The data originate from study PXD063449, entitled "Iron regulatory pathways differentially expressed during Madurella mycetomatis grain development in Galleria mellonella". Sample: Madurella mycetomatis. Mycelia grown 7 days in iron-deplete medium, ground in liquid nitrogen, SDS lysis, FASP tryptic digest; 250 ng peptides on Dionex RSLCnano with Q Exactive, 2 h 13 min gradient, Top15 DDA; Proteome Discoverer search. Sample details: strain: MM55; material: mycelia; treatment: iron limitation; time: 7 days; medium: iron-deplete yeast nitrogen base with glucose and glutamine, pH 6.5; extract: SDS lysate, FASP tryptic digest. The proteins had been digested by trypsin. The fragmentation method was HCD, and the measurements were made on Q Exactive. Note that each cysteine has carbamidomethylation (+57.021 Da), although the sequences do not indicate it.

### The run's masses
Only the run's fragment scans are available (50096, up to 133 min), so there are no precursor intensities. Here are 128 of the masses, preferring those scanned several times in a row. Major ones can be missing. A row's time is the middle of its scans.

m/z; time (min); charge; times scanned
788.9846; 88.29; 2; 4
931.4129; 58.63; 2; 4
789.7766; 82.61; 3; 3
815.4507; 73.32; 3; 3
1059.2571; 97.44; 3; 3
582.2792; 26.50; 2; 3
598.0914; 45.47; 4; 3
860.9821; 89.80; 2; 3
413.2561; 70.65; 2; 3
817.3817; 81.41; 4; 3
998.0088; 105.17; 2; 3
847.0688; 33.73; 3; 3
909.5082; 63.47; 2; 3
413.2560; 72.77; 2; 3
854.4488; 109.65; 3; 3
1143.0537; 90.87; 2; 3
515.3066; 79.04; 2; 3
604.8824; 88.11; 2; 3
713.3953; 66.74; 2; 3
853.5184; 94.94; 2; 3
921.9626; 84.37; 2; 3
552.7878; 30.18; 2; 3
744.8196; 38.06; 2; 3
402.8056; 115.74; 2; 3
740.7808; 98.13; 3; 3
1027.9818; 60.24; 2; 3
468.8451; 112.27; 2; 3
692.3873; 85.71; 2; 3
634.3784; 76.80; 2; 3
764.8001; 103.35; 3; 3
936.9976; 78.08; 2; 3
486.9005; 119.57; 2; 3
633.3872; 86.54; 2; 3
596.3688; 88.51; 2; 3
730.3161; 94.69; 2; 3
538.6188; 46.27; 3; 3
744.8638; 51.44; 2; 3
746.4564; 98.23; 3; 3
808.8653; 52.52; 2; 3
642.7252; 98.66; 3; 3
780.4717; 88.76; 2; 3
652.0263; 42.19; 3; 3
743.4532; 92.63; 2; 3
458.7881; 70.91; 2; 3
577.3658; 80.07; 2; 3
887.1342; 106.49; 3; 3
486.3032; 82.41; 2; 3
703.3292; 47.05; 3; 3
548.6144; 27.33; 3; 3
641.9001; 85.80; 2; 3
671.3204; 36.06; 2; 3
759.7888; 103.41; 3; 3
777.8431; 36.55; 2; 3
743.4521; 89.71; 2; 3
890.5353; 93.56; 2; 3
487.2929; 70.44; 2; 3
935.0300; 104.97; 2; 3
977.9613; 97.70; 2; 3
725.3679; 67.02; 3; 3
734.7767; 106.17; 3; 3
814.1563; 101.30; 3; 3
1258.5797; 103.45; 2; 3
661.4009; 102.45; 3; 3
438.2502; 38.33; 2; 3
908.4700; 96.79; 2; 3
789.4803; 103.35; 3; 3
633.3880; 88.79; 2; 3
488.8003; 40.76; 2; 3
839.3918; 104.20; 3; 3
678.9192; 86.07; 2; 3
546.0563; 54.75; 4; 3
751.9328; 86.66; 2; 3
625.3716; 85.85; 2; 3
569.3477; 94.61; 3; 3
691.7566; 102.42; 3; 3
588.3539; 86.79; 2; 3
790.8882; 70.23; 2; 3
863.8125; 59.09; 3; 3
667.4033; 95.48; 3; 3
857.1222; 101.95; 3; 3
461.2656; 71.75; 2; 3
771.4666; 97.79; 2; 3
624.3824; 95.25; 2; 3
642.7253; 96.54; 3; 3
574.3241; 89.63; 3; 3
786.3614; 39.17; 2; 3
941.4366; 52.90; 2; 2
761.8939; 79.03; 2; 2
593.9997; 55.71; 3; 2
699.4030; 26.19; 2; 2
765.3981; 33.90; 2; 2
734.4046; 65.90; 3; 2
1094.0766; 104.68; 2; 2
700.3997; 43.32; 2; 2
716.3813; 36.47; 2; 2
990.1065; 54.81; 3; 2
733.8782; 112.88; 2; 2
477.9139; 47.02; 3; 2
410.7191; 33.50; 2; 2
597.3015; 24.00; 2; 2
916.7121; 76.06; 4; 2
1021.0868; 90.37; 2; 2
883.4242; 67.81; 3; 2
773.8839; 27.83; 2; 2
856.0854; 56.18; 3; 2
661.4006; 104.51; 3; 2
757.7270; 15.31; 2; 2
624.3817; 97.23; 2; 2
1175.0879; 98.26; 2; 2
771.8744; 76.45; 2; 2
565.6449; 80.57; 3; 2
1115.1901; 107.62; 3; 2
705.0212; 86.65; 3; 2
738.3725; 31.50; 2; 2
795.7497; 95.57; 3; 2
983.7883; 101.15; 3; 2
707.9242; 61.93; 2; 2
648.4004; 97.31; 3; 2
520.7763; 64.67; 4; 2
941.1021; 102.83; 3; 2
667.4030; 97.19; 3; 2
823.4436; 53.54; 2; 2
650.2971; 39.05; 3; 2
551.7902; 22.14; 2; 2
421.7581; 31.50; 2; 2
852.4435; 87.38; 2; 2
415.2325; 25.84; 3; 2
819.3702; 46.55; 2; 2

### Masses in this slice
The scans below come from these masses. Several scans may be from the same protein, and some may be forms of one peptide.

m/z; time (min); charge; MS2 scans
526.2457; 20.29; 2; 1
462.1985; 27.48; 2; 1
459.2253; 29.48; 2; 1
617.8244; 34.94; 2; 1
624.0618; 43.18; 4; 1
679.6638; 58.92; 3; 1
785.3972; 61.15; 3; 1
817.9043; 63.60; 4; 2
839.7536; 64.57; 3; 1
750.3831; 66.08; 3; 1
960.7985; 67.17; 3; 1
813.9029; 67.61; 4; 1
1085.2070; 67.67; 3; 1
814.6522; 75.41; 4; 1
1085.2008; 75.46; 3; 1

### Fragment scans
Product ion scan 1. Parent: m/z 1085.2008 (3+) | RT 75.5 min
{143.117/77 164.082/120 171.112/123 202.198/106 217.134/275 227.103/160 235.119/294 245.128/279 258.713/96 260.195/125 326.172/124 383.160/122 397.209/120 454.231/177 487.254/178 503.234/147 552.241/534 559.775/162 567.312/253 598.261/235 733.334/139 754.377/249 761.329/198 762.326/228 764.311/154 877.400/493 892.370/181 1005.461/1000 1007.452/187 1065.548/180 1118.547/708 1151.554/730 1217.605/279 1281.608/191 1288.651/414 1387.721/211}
Peak assignments: 260.195 = y2; 754.377 = y6; 1151.554 = y9; 552.241 = b5; 877.400 = b8; 1005.461 = b9; 503.234 = b9^2+; 1118.547 = b10; 559.775 = b10^2+; 1217.605 = b11; 1288.651 = b12; 1387.721 = b13; 143.117 = int AV-CO; 171.112 = int AV; 217.134 = int PF-CO; 227.103 = int PE; 235.119 = int HP; 245.128 = int PF; 326.172 = int PEV; 454.231 = int PEVQ; 487.254 = int PFIE; 567.312 = int PEVQI; 598.261 = int PHYAE
Proposed peptide: N(deam)AVEHPEVQIVAVNDPFIEPHYAEYMLK
Confidence: 0.85

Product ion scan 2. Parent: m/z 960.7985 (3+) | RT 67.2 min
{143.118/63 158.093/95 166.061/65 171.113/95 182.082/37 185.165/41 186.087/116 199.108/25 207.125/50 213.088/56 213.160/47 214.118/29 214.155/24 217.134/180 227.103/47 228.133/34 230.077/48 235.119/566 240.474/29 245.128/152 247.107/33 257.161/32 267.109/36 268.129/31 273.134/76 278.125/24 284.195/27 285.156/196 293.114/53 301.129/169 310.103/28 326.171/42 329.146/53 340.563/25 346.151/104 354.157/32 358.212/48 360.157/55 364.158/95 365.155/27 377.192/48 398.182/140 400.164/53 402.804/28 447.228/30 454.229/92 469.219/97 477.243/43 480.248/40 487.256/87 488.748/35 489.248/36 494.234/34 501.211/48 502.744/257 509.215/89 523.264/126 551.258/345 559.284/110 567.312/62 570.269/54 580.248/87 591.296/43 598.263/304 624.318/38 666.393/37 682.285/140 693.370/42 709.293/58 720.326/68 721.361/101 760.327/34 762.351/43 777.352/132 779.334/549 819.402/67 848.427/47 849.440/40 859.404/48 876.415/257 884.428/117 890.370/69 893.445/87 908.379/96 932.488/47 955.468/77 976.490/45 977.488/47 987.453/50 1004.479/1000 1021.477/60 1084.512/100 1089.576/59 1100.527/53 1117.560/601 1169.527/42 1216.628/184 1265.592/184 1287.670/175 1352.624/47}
Peak assignments: 182.082 = y1; 682.285 = y5; 779.334 = y6; 908.379 = y7; 1265.592 = y10; 186.087 = b2; 285.156 = b3; 551.258 = b5; 777.352 = b7; 876.415 = b8; 1004.479 = b9; 502.744 = b9^2+; 1117.560 = b10; 559.284 = b10^2+; 1216.628 = b11; 1287.670 = b12; 293.114 = y2-H2O; 890.370 = y7-H2O; 268.129 = b3-NH3; 760.327 = b7-NH3; 859.404 = b8-NH3; 987.453 = b9-NH3; 494.234 = b9-NH3^2+; 1100.527 = b10-NH3; 848.427 = b16-NH3^2+; 158.093 = a2; 257.161 = a3; 523.264 = a5; 976.490 = a9; 1089.576 = a10; 143.118 = int AV-CO; 171.113 = int AV; 185.165 = int IV-CO; 199.108 = int PE-CO; 207.125 = int HP-CO; 213.088 = int DP; 213.160 = int IV; 214.118 = int VN; 217.134 = int PF-CO; 227.103 = int PE; 228.133 = int VQ; 230.077 = int ND; 235.119 = int HP; 245.128 = int PF; 267.109 = int EH; 273.134 = int HY-CO; 284.195 = int IVA; 301.129 = int HY; 326.171 = int PEV; 329.146 = int VND; 358.212 = int PFI; 360.157 = int DPF; 398.182 = int PHY; 454.229 = int PEVQ; 469.219 = int PHYA; 477.243 = int IEPH; 487.256 = int PFIE; 501.211 = int HYAE; 567.312 = int PEVQI; 598.263 = int PHYAE; 977.488 = a9 isotope
Proposed peptide: NAVEHPEVQIVAVNDPFIEPHYAEY
Confidence: 0.99

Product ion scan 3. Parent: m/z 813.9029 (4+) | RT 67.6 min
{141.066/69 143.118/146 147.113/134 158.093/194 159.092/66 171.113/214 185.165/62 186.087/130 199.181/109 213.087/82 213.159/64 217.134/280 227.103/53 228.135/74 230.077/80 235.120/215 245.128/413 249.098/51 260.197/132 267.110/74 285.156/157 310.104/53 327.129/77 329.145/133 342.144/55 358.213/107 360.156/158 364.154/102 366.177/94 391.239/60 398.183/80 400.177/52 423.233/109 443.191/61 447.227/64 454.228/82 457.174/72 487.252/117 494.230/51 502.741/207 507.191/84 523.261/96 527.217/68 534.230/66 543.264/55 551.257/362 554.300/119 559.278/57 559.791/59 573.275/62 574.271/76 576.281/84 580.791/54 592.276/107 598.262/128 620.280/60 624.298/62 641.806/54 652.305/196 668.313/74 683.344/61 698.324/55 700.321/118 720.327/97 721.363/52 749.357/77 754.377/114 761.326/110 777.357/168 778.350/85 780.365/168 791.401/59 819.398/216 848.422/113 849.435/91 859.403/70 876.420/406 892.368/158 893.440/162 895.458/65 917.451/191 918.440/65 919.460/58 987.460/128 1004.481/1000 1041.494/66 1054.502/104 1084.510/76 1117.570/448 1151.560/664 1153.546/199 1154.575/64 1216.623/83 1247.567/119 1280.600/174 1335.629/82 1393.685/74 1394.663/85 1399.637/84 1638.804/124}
Relative to scan 1, this peptide measures about 1.00 Da lighter. Shared peaks include scan 1's y2, y6 and y9. Moved by the same mass, divided by the ion's charge: that scan's b5 to 551.257, b8 to 876.420, b9 to 1004.481, b9^2+ to 502.741, b10 to 1117.570.
Peak assignments: 147.113 = y1; 260.197 = y2; 391.239 = y3; 554.300 = y4; 683.344 = y5; 754.377 = y6; 917.451 = y7; 1054.502 = y8; 1151.560 = y9; 576.281 = y9^2+; 1280.600 = y10; 1393.685 = y11; 819.398 = y13^2+; 186.087 = b2; 285.156 = b3; 551.257 = b5; 777.357 = b7; 876.420 = b8; 1004.481 = b9; 502.741 = b9^2+; 1117.570 = b10; 559.278 = b10^2+; 1216.623 = b11; 534.230 = b5-NH3; 859.403 = b8-NH3; 987.460 = b9-NH3; 494.230 = b9-NH3^2+; 848.422 = b16-NH3^2+; 158.093 = a2; 523.261 = a5; 749.357 = a7; 143.118 = int AV-CO; 171.113 = int AV; 185.165 = int IV-CO; 213.087 = int DP; 213.159 = int IV; 217.134 = int PF-CO; 227.103 = int PE; 228.135 = int VQ; 230.077 = int ND; 235.120 = int HP; 245.128 = int PF; 249.098 = int EH-H2O; 267.110 = int EH; 327.129 = int NDP; 329.145 = int VND; 358.213 = int PFI; 360.156 = int DPF; 366.177 = int VEH; 398.183 = int PHY; 454.228 = int PEVQ; 487.252 = int PFIE; 527.217 = int YAEY; 598.262 = int PHYAE; 721.363 = int PFIEPH; 761.326 = int PHYAEY
Proposed peptide: NAVEHPEVQIVAVNDPFIEPHYAEYMLK
Confidence: 0.99

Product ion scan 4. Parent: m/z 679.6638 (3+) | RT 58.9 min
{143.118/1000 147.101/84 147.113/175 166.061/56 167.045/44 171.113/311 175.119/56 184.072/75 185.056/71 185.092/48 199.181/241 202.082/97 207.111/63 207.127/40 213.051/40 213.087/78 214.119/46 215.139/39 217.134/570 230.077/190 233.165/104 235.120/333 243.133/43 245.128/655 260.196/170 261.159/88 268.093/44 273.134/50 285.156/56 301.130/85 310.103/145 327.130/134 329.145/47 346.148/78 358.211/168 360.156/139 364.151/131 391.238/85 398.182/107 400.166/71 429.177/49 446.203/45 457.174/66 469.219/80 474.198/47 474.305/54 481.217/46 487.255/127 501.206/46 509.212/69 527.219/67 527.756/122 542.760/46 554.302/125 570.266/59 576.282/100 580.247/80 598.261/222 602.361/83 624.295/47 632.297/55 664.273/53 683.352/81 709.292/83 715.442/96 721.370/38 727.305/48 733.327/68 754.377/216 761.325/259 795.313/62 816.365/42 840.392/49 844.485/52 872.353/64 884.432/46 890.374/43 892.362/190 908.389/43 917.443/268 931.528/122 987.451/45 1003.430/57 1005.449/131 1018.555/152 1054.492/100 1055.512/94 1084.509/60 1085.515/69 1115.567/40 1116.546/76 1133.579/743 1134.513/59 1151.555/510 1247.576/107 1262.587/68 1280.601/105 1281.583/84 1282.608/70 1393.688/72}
Relative to scan 3, this peptide measures about 1215.61 Da lighter. The peaks in common include that scan's y3, y4, y6, y7, y9, y9^2+, y10 and y11.
Peak assignments: 147.113 = y1; 260.196 = y2; 391.238 = y3; 554.302 = y4; 754.377 = y6; 917.443 = y7; 527.756 = y8^2+; 1151.555 = y9; 576.282 = y9^2+; 1280.601 = y10; 1393.688 = y11; 171.113 = b2; 285.156 = b3; 1262.587 = y10-H2O; 143.118 = a2; 327.130 = int NDP; 329.145 = int VND; 358.211 = int PFI; 360.156 = int DPF; 364.151 = int YAE; 398.182 = int PHY; 469.219 = int PHYA; 474.198 = int NDPF; 487.255 = int PFIE; 501.206 = int HYAE; 598.261 = int PHYAE; 721.370 = int PFIEPH; 761.325 = int PHYAEY
Proposed peptide: AVNDPFIEPHYAEYMLK
Confidence: 0.99

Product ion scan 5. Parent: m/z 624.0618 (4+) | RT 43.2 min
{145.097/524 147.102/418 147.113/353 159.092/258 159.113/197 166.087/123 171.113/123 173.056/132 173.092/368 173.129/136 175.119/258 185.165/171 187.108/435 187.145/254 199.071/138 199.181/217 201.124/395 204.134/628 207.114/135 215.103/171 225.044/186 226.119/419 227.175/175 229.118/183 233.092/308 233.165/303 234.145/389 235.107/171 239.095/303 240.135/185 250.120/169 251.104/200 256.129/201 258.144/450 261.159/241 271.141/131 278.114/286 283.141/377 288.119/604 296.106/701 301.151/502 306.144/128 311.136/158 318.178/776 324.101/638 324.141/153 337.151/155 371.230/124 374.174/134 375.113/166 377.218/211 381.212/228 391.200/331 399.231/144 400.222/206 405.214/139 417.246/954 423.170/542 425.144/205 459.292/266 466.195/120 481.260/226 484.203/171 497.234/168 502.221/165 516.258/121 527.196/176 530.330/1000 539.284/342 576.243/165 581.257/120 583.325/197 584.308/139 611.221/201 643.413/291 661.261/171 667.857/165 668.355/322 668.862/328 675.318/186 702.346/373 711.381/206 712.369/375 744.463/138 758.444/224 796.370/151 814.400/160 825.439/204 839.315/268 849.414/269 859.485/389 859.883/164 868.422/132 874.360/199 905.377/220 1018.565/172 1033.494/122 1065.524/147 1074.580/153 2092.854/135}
Peak assignments: 147.113 = y1; 204.134 = y2; 318.178 = y3; 417.246 = y4; 530.330 = y5; 643.413 = y6; 758.444 = y7; 661.261 = b6; 905.377 = b8; 796.370 = b15^2+; 187.108 = y2-NH3; 301.151 = y3-NH3; 400.222 = y4-NH3; 859.883 = b17-NH3^2+; 251.104 = a2; 240.135 = int GTV-H2O; 258.144 = int GTV; 271.141 = int VNG; 375.113 = int DGSD
Proposed peptide: YDSTHGPFKGTVSVDGSDLIVNGK
Confidence: 0.85

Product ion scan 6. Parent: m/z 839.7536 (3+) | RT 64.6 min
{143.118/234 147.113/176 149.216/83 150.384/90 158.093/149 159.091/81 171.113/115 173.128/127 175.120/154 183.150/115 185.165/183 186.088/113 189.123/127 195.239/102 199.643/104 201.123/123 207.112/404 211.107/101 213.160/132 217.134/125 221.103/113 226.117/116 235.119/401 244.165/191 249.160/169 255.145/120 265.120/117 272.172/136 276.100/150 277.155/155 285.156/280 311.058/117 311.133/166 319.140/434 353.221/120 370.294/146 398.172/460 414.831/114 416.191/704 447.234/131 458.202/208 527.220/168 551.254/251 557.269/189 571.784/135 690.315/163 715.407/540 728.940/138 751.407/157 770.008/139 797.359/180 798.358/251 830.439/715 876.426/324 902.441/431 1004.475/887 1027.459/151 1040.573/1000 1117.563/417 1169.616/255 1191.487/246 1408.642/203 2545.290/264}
Against scan 2, this peptide measures about 363.13 Da lighter. Recurring here: that scan's b2, b3, b5, b8, b9 and b10. Shifted by that mass: scan 2's y6 to 416.191 (y3 here), y10 to 902.441 (y7 here).
Peak assignments: 319.140 = y2; 416.191 = y3; 902.441 = y7; 186.088 = b2; 285.156 = b3; 551.254 = b5; 876.426 = b8; 1004.475 = b9; 1117.563 = b10; 527.220 = y4-H2O; 158.093 = a2
Proposed peptide: NAVEHPEVQIVAVNDPFIEPHY
Confidence: 0.90

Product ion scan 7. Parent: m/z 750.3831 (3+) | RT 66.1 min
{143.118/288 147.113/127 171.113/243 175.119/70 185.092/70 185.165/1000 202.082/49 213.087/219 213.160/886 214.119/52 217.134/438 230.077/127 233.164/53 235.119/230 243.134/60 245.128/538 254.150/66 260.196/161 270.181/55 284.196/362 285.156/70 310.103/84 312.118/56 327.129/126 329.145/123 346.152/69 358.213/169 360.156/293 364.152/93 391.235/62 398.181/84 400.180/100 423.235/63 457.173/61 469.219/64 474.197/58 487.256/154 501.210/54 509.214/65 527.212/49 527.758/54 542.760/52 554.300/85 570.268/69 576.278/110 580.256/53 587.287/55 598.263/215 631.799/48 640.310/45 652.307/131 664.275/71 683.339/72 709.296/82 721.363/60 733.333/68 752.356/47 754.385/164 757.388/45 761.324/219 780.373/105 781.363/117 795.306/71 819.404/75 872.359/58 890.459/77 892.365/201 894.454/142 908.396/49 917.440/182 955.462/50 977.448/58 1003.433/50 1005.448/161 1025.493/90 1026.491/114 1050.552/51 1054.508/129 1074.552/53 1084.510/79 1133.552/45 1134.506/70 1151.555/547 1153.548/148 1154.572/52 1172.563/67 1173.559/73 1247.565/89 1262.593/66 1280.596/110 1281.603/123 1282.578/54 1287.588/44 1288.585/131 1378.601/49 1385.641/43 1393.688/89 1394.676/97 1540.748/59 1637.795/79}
Relative to scan 4, this peptide measures about 212.16 Da heavier. Recurring here: that scan's y4, y6, y7, y8^2+, y9, y9^2+, y10 and y11.
Peak assignments: 147.113 = y1; 260.196 = y2; 391.235 = y3; 554.300 = y4; 683.339 = y5; 754.385 = y6; 917.440 = y7; 1054.508 = y8; 527.758 = y8^2+; 1151.555 = y9; 576.278 = y9^2+; 1280.596 = y10; 1393.688 = y11; 1540.748 = y12; 1637.795 = y13; 819.404 = y13^2+; 213.160 = b2; 284.196 = b3; 1133.552 = y9-H2O; 1262.593 = y10-H2O; 631.799 = y10-H2O^2+; 185.165 = a2; 270.181 = int VAV; 285.156 = int AVN; 327.129 = int NDP; 329.145 = int VND; 358.213 = int PFI; 360.156 = int DPF; 364.152 = int YAE; 398.181 = int PHY; 400.180 = int AVND; 469.219 = int PHYA; 474.197 = int NDPF; 487.256 = int PFIE; 501.210 = int HYAE; 527.212 = int YAEY; 598.263 = int PHYAE; 721.363 = int PFIEPH; 761.324 = int PHYAEY; 1281.603 = y10 isotope
Proposed peptide: IVAVNDPFIEPHYAEYMLK
Confidence: 0.99

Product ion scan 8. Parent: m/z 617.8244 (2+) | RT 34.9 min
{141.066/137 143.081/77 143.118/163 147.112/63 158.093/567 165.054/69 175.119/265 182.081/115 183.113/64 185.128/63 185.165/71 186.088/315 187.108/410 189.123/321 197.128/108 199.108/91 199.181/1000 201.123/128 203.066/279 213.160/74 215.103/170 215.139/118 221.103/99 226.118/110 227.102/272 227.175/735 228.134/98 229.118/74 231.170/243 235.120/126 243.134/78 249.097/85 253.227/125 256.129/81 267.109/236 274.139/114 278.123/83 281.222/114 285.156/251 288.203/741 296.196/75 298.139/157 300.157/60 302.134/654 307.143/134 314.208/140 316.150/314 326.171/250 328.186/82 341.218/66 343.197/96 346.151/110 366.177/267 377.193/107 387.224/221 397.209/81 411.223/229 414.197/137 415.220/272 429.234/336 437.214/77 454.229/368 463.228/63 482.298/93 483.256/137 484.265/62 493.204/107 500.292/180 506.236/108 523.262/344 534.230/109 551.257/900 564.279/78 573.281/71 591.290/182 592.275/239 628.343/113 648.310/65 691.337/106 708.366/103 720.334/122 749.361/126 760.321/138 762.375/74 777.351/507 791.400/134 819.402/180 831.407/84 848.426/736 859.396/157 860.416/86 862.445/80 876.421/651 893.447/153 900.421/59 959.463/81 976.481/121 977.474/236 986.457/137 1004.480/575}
Relative to scan 6, this peptide measures about 1282.60 Da lighter. Shared peaks include scan 6's b2, b3, b5, b8 and b9.
Peak assignments: 231.170 = y2; 186.088 = b2; 285.156 = b3; 414.197 = b4; 551.257 = b5; 648.310 = b6; 777.351 = b7; 876.421 = b8; 1004.480 = b9; 213.160 = y2-H2O; 341.218 = y3-H2O; 534.230 = b5-NH3; 760.321 = b7-NH3; 859.396 = b8-NH3; 158.093 = a2; 523.262 = a5; 749.361 = a7; 848.426 = a8; 976.481 = a9; 300.157 = int AVE; 326.171 = int PEV; 366.177 = int VEH; 437.214 = int AVEH; 454.229 = int PEVQ; 463.228 = int VEHP; 493.204 = int EHPE
Proposed peptide: NAVEHPEVQIV
Confidence: 0.99

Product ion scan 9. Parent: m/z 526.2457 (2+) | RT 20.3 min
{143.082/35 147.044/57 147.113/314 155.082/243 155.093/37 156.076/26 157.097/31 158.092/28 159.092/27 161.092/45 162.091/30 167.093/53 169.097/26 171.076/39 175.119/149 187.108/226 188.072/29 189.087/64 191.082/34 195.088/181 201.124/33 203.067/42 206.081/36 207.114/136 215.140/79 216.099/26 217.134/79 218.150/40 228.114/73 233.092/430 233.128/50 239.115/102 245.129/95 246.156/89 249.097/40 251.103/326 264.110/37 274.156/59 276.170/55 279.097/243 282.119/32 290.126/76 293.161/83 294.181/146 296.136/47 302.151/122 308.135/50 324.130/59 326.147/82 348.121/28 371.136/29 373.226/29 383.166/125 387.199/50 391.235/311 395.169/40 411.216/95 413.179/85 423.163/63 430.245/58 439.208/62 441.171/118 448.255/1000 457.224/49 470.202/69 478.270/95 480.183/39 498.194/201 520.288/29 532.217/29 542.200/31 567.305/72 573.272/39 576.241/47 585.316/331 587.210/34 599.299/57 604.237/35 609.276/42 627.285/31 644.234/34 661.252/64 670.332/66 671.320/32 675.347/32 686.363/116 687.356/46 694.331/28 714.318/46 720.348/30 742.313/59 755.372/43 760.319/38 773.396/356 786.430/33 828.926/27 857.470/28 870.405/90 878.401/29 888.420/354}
Peak assignments: 147.113 = y1; 294.181 = y2; 391.235 = y3; 448.255 = y4; 585.316 = y5; 293.161 = y5^2+; 686.363 = y6; 773.396 = y7; 387.199 = y7^2+; 888.420 = y8; 279.097 = b2; 604.237 = b5; 661.252 = b6; 276.170 = y2-H2O; 373.226 = y3-H2O; 430.245 = y4-H2O; 870.405 = y8-H2O; 348.121 = b3-H2O; 251.103 = a2; 576.241 = a5; 155.082 = int GP; 161.092 = int ST-CO; 167.093 = int HG-CO; 171.076 = int ST-H2O; 189.087 = int ST; 195.088 = int HG; 203.067 = int DS; 217.134 = int PF-CO; 239.115 = int TH; 245.129 = int PF; 296.136 = int THG; 302.151 = int GPF; 308.135 = int STH-H2O; 326.147 = int STH; 383.166 = int STHG; 439.208 = int HGPF; 441.171 = int DSTH
Proposed peptide: YDSTHGPFK
Confidence: 0.99

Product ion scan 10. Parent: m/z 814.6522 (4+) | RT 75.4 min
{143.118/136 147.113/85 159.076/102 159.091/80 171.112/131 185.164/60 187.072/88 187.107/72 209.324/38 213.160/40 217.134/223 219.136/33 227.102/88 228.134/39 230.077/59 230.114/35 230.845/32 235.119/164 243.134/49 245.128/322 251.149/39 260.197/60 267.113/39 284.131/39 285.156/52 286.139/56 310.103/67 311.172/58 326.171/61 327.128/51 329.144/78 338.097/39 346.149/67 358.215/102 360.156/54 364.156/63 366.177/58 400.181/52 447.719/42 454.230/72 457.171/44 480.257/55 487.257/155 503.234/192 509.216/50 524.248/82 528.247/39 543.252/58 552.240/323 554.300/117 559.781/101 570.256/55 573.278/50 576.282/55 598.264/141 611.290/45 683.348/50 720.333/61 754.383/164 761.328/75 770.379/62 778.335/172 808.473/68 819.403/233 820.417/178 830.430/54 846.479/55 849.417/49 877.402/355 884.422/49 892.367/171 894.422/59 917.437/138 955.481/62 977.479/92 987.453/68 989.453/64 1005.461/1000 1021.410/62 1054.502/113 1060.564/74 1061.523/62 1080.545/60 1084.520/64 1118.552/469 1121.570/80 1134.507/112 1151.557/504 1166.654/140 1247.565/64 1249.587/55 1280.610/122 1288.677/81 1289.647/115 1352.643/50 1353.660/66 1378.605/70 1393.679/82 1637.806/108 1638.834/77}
Peak assignments: 147.113 = y1; 260.197 = y2; 554.300 = y4; 683.348 = y5; 754.383 = y6; 917.437 = y7; 1054.502 = y8; 1151.557 = y9; 576.282 = y9^2+; 1280.610 = y10; 1393.679 = y11; 1637.806 = y13; 819.403 = y13^2+; 187.072 = b2; 286.139 = b3; 552.240 = b5; 778.335 = b7; 877.402 = b8; 1005.461 = b9; 503.234 = b9^2+; 1118.552 = b10; 559.781 = b10^2+; 987.453 = b9-H2O; 159.076 = a2; 524.248 = a5; 143.118 = int AV-CO; 171.112 = int AV; 185.164 = int IV-CO; 213.160 = int IV; 217.134 = int PF-CO; 227.102 = int PE; 228.134 = int VQ; 230.077 = int ND; 235.119 = int HP; 243.134 = int IE; 245.128 = int PF; 285.156 = int AVN; 326.171 = int PEV; 327.128 = int NDP; 329.144 = int VND; 358.215 = int PFI; 360.156 = int DPF; 366.177 = int VEH; 400.181 = int AVND; 454.230 = int PEVQ; 487.257 = int PFIE; 598.264 = int PHYAE; 761.328 = int PHYAEY
Proposed peptide: N(deam)AVEHPEVQIVAVNDPFIEPHYAEYMLK picked at isotope +2
Confidence: 0.90

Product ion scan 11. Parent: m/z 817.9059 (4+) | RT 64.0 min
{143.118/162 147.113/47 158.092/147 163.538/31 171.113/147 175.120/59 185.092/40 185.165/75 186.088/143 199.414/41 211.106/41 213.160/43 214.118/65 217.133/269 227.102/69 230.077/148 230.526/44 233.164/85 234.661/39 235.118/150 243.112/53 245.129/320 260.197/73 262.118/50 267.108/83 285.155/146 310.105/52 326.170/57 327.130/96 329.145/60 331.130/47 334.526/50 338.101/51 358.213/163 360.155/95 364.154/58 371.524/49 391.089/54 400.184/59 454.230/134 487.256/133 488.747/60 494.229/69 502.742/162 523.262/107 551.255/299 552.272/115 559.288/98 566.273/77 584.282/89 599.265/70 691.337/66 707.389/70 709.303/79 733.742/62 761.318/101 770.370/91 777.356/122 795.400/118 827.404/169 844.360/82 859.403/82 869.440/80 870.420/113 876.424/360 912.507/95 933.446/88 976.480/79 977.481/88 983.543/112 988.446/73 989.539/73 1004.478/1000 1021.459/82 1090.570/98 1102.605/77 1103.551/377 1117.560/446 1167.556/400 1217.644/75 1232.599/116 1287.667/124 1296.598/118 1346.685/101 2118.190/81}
Relative to scan 3, the neutral mass is about 16.01 Da heavier. Recurring here: scan 3's b7, b8, b9, b9^2+, b10, b10^2+, y1 and y2. Shifted by that mass, divided by the ion's charge: scan 3's y7 to 933.446, y9 to 1167.556, y9^2+ to 584.282, y10 to 1296.598, y13^2+ to 827.404.
Peak assignments: 147.113 = y1; 260.197 = y2; 770.370 = y6; 933.446 = y7; 1167.556 = y9; 584.282 = y9^2+; 1296.598 = y10; 827.404 = y13^2+; 186.088 = b2; 285.155 = b3; 551.255 = b5; 777.356 = b7; 876.424 = b8; 1004.478 = b9; 502.742 = b9^2+; 1117.560 = b10; 559.288 = b10^2+; 1287.667 = b12; 869.440 = y7-CH4SO; 1103.551 = y9-CH4SO; 1232.599 = y10-CH4SO; 795.400 = y13-CH4SO^2+; 859.403 = b8-NH3; 494.229 = b9-NH3^2+; 158.092 = a2; 523.262 = a5; 976.480 = a9; 143.118 = int AV-CO; 171.113 = int AV; 185.165 = int IV-CO; 213.160 = int IV; 214.118 = int VN; 217.133 = int PF-CO; 227.102 = int PE; 230.077 = int ND; 235.118 = int HP; 245.129 = int PF; 267.108 = int EH; 326.170 = int PEV; 327.130 = int NDP; 329.145 = int VND; 358.213 = int PFI; 360.155 = int DPF; 400.184 = int AVND; 454.230 = int PEVQ; 487.256 = int PFIE; 977.481 = a9 isotope
Proposed peptide: NAVEHPEVQIVAVNDPFIEPHYAEYM(ox)LK
Confidence: 0.99

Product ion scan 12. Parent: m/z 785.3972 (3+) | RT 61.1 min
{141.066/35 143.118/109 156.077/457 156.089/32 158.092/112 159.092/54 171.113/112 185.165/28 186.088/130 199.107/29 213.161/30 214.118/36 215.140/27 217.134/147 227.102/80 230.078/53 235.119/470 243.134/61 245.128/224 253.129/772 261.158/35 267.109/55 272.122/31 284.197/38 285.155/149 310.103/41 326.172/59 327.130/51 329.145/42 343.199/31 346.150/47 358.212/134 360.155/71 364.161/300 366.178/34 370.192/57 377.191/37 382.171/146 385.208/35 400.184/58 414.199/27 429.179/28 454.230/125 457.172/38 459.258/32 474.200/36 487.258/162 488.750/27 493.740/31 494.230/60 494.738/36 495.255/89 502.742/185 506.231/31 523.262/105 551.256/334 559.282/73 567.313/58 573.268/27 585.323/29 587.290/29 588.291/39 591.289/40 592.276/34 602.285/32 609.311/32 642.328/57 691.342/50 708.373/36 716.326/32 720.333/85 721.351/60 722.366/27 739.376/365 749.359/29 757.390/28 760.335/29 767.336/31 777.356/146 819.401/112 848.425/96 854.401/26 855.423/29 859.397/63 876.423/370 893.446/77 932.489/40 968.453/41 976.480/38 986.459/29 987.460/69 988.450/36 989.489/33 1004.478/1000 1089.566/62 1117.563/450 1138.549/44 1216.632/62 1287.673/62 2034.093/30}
Against scan 6, this peptide measures about 163.07 Da lighter. Recurring here: that scan's b2, b3, b5, b8, b9 and b10. Shifted by that mass: that scan's y3 to 253.129 (y2 here), y7 to 739.376 (y6 here).
Peak assignments: 156.077 = y1; 253.129 = y2; 382.171 = y3; 495.255 = y4; 642.328 = y5; 739.376 = y6; 370.192 = y6^2+; 854.401 = y7; 968.453 = y8; 1138.549 = y10; 186.088 = b2; 285.155 = b3; 414.199 = b4; 551.256 = b5; 777.356 = b7; 876.423 = b8; 1004.478 = b9; 502.742 = b9^2+; 1117.563 = b10; 559.282 = b10^2+; 1216.632 = b11; 1287.673 = b12; 235.119 = y2-H2O; 364.161 = y3-H2O; 760.335 = b7-NH3; 859.397 = b8-NH3; 986.459 = b9-H2O; 987.460 = b9-NH3; 493.740 = b9-H2O^2+; 494.230 = b9-NH3^2+; 848.425 = b16-NH3^2+; 158.092 = a2; 523.262 = a5; 749.359 = a7; 976.480 = a9; 1089.566 = a10; 143.118 = int AV-CO; 171.113 = int AV; 185.165 = int IV-CO; 199.107 = int PE-CO; 213.161 = int IV; 214.118 = int VN; 215.140 = int IE-CO; 217.134 = int PF-CO; 227.102 = int PE; 230.078 = int ND; 243.134 = int IE; 245.128 = int PF; 261.158 = int FI; 267.109 = int EH; 284.197 = int IVA; 326.172 = int PEV; 327.130 = int NDP; 329.145 = int VND; 358.212 = int PFI; 360.155 = int DPF; 366.178 = int VEH; 400.184 = int AVND; 454.230 = int PEVQ; 474.200 = int NDPF; 487.258 = int PFIE; 567.313 = int PEVQI
Proposed peptide: NAVEHPEVQIVAVNDPFIEPH
Confidence: 0.99

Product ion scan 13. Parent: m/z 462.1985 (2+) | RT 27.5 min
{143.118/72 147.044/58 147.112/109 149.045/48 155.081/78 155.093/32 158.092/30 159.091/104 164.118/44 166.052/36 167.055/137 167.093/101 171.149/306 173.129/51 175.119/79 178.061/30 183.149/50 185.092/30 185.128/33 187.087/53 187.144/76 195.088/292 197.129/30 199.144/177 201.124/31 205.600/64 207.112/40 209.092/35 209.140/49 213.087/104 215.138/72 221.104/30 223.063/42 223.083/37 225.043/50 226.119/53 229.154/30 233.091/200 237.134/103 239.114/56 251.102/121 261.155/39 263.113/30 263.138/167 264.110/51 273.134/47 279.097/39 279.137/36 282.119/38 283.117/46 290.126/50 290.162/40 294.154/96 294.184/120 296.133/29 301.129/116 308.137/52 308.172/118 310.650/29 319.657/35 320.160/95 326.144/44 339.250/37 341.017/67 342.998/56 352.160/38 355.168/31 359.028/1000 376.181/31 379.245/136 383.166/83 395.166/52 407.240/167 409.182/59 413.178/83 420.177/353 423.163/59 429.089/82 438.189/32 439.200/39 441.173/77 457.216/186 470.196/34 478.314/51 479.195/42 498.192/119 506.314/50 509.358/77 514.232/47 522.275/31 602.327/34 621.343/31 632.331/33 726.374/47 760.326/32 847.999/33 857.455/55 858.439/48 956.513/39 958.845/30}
Compared with scan 9, the neutral mass is about 128.09 Da lighter. Shared peaks include scan 9's b2. Shifted by that mass: scan 9's y3 to 263.138 (y2 here), y4 to 320.160 (y3 here), y5 to 457.216 (y4 here), y8 to 760.326 (y7 here).
Peak assignments: 263.138 = y2; 320.160 = y3; 457.216 = y4; 760.326 = y7; 279.097 = b2; 251.102 = a2
Proposed peptide: YDSTHGPF
Confidence: 0.70

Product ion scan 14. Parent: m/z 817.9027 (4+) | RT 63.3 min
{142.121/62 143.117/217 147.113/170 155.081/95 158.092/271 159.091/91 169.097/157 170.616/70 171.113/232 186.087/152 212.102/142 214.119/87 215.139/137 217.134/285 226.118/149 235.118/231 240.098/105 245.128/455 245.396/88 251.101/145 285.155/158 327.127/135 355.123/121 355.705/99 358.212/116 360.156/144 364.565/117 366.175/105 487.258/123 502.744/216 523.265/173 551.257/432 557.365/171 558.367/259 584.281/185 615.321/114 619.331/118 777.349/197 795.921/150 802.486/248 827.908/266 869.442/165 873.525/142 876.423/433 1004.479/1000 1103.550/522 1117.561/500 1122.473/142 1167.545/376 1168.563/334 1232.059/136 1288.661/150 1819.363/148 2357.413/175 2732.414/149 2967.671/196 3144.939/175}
Same precursor as scan 11. Shared peaks include that scan's b7, b8, b9, b9^2+, b10, y1, y9 and y9^2+.
Peak assignments: 147.113 = y1; 1167.545 = y9; 584.281 = y9^2+; 186.087 = b2; 285.155 = b3; 551.257 = b5; 777.349 = b7; 876.423 = b8; 1004.479 = b9; 502.744 = b9^2+; 1117.561 = b10; 869.442 = y7-CH4SO; 1103.550 = y9-CH4SO; 158.092 = a2; 523.265 = a5; 327.127 = int NDP; 358.212 = int PFI; 360.156 = int DPF; 366.175 = int VEH; 487.258 = int PFIE
Proposed peptide: NAVEHPEVQIVAVNDPFIEPHYAEYM(ox)LK
Confidence: 0.90

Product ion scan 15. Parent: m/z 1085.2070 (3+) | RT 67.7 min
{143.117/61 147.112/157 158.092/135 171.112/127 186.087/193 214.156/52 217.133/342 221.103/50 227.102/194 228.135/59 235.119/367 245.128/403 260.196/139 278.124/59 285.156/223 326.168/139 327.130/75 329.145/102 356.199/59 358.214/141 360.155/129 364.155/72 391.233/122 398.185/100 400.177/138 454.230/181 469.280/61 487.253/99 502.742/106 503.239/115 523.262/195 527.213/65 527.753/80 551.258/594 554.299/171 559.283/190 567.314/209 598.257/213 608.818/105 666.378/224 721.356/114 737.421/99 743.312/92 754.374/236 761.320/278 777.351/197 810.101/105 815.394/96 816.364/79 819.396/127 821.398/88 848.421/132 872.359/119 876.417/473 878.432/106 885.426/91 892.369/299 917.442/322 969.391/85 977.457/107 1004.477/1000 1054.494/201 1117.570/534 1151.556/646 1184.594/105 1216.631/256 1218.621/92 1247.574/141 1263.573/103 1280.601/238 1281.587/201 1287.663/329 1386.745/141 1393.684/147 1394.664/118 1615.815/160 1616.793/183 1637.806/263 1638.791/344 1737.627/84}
Peak assignments: 147.112 = y1; 260.196 = y2; 391.233 = y3; 554.299 = y4; 754.374 = y6; 917.442 = y7; 1054.494 = y8; 527.753 = y8^2+; 1151.556 = y9; 1280.601 = y10; 1393.684 = y11; 1637.806 = y13; 819.396 = y13^2+; 186.087 = b2; 285.156 = b3; 551.258 = b5; 777.351 = b7; 876.417 = b8; 1004.477 = b9; 502.742 = b9^2+; 1117.570 = b10; 559.283 = b10^2+; 1216.631 = b11; 608.818 = b11^2+; 1287.663 = b12; 1386.745 = b13; 1615.815 = b15; 1263.573 = y10-NH3; 848.421 = b16-NH3^2+; 158.092 = a2; 523.262 = a5; 143.117 = int AV-CO; 171.112 = int AV; 217.133 = int PF-CO; 227.102 = int PE; 228.135 = int VQ; 235.119 = int HP; 245.128 = int PF; 326.168 = int PEV; 327.130 = int NDP; 329.145 = int VND; 358.214 = int PFI; 360.155 = int DPF; 454.230 = int PEVQ; 487.253 = int PFIE; 527.213 = int YAEY; 567.314 = int PEVQI; 598.257 = int PHYAE; 666.378 = int PEVQIV; 761.320 = int PHYAEY
Proposed peptide: NAVEHPEVQIVAVNDPFIEPHYAEYMLK picked at isotope +1
Confidence: 0.98

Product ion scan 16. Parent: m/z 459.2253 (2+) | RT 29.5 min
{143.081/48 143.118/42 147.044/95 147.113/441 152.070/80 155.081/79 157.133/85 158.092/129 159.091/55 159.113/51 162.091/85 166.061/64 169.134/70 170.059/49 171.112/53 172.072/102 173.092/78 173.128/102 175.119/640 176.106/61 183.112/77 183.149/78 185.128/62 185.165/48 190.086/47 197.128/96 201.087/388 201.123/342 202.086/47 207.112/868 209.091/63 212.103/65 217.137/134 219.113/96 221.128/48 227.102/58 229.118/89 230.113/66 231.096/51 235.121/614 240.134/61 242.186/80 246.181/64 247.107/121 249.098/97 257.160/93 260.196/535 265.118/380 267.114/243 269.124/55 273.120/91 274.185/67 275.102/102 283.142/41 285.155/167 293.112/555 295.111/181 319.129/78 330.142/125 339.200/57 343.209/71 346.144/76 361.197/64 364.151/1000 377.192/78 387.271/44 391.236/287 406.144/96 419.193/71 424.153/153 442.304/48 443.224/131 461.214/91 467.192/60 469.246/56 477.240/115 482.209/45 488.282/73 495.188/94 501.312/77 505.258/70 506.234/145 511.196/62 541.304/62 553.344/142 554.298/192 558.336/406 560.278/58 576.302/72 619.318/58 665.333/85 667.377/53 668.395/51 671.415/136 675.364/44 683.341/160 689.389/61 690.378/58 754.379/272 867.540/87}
Against scan 4, this peptide measures about 1119.53 Da lighter. The peaks in common include scan 4's y1, y2, y3, y4 and y6.
Peak assignments: 147.113 = y1; 260.196 = y2; 391.236 = y3; 554.298 = y4; 683.341 = y5; 754.379 = y6; 364.151 = b3; 242.186 = y2-H2O; 665.333 = y5-H2O; 207.112 = a2; 406.144 = int EYM-H2O; 424.153 = int EYM; 495.188 = int AEYM
Proposed peptide: YAEYMLK
Confidence: 0.99

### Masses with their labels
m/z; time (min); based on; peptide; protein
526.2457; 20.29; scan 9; YDSTHGPFK; Glyceraldehyde-3-phosphate dehydrogenase (G0Z838)
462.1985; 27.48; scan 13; YDSTHGPF (uncertain); Glyceraldehyde-3-phosphate dehydrogenase (G0Z838), if the peptide is right
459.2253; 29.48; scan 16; YAEYMLK; Glyceraldehyde-3-phosphate dehydrogenase (G0Z838)
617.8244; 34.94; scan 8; NAVEHPEVQIV; Glyceraldehyde-3-phosphate dehydrogenase (G0Z838)
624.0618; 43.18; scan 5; YDSTHGPFKGTVSVDGSDLIVNGK; Glyceraldehyde-3-phosphate dehydrogenase (G0Z838)
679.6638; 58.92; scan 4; AVNDPFIEPHYAEYMLK; Glyceraldehyde-3-phosphate dehydrogenase (G0Z838)
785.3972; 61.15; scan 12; NAVEHPEVQIVAVNDPFIEPH; Glyceraldehyde-3-phosphate dehydrogenase (G0Z838)
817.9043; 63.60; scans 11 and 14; NAVEHPEVQIVAVNDPFIEPHYAEYM(ox)LK; Glyceraldehyde-3-phosphate dehydrogenase (G0Z838)
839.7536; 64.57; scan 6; NAVEHPEVQIVAVNDPFIEPHY; Glyceraldehyde-3-phosphate dehydrogenase (G0Z838)
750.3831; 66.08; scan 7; IVAVNDPFIEPHYAEYMLK; Glyceraldehyde-3-phosphate dehydrogenase (G0Z838)
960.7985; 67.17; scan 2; NAVEHPEVQIVAVNDPFIEPHYAEY; Glyceraldehyde-3-phosphate dehydrogenase (G0Z838)
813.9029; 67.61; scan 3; NAVEHPEVQIVAVNDPFIEPHYAEYMLK; Glyceraldehyde-3-phosphate dehydrogenase (G0Z838)
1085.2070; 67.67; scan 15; NAVEHPEVQIVAVNDPFIEPHYAEYMLK picked at isotope +1; Glyceraldehyde-3-phosphate dehydrogenase (G0Z838)
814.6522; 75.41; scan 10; N(deam)AVEHPEVQIVAVNDPFIEPHYAEYMLK picked at isotope +2; Glyceraldehyde-3-phosphate dehydrogenase (G0Z838)
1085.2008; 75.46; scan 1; N(deam)AVEHPEVQIVAVNDPFIEPHYAEYMLK; Glyceraldehyde-3-phosphate dehydrogenase (G0Z838)

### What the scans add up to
- Scans 1, 2, 3, 4, 5, 6, 7, 8, 9, 10, 11, 12, 14, 15 and 16: 10 peptides of Glyceraldehyde-3-phosphate dehydrogenase (MMYC01_202119, G0Z838). These scans cover residues 20-71 of its 337 residues. Scan 13 may belong here too.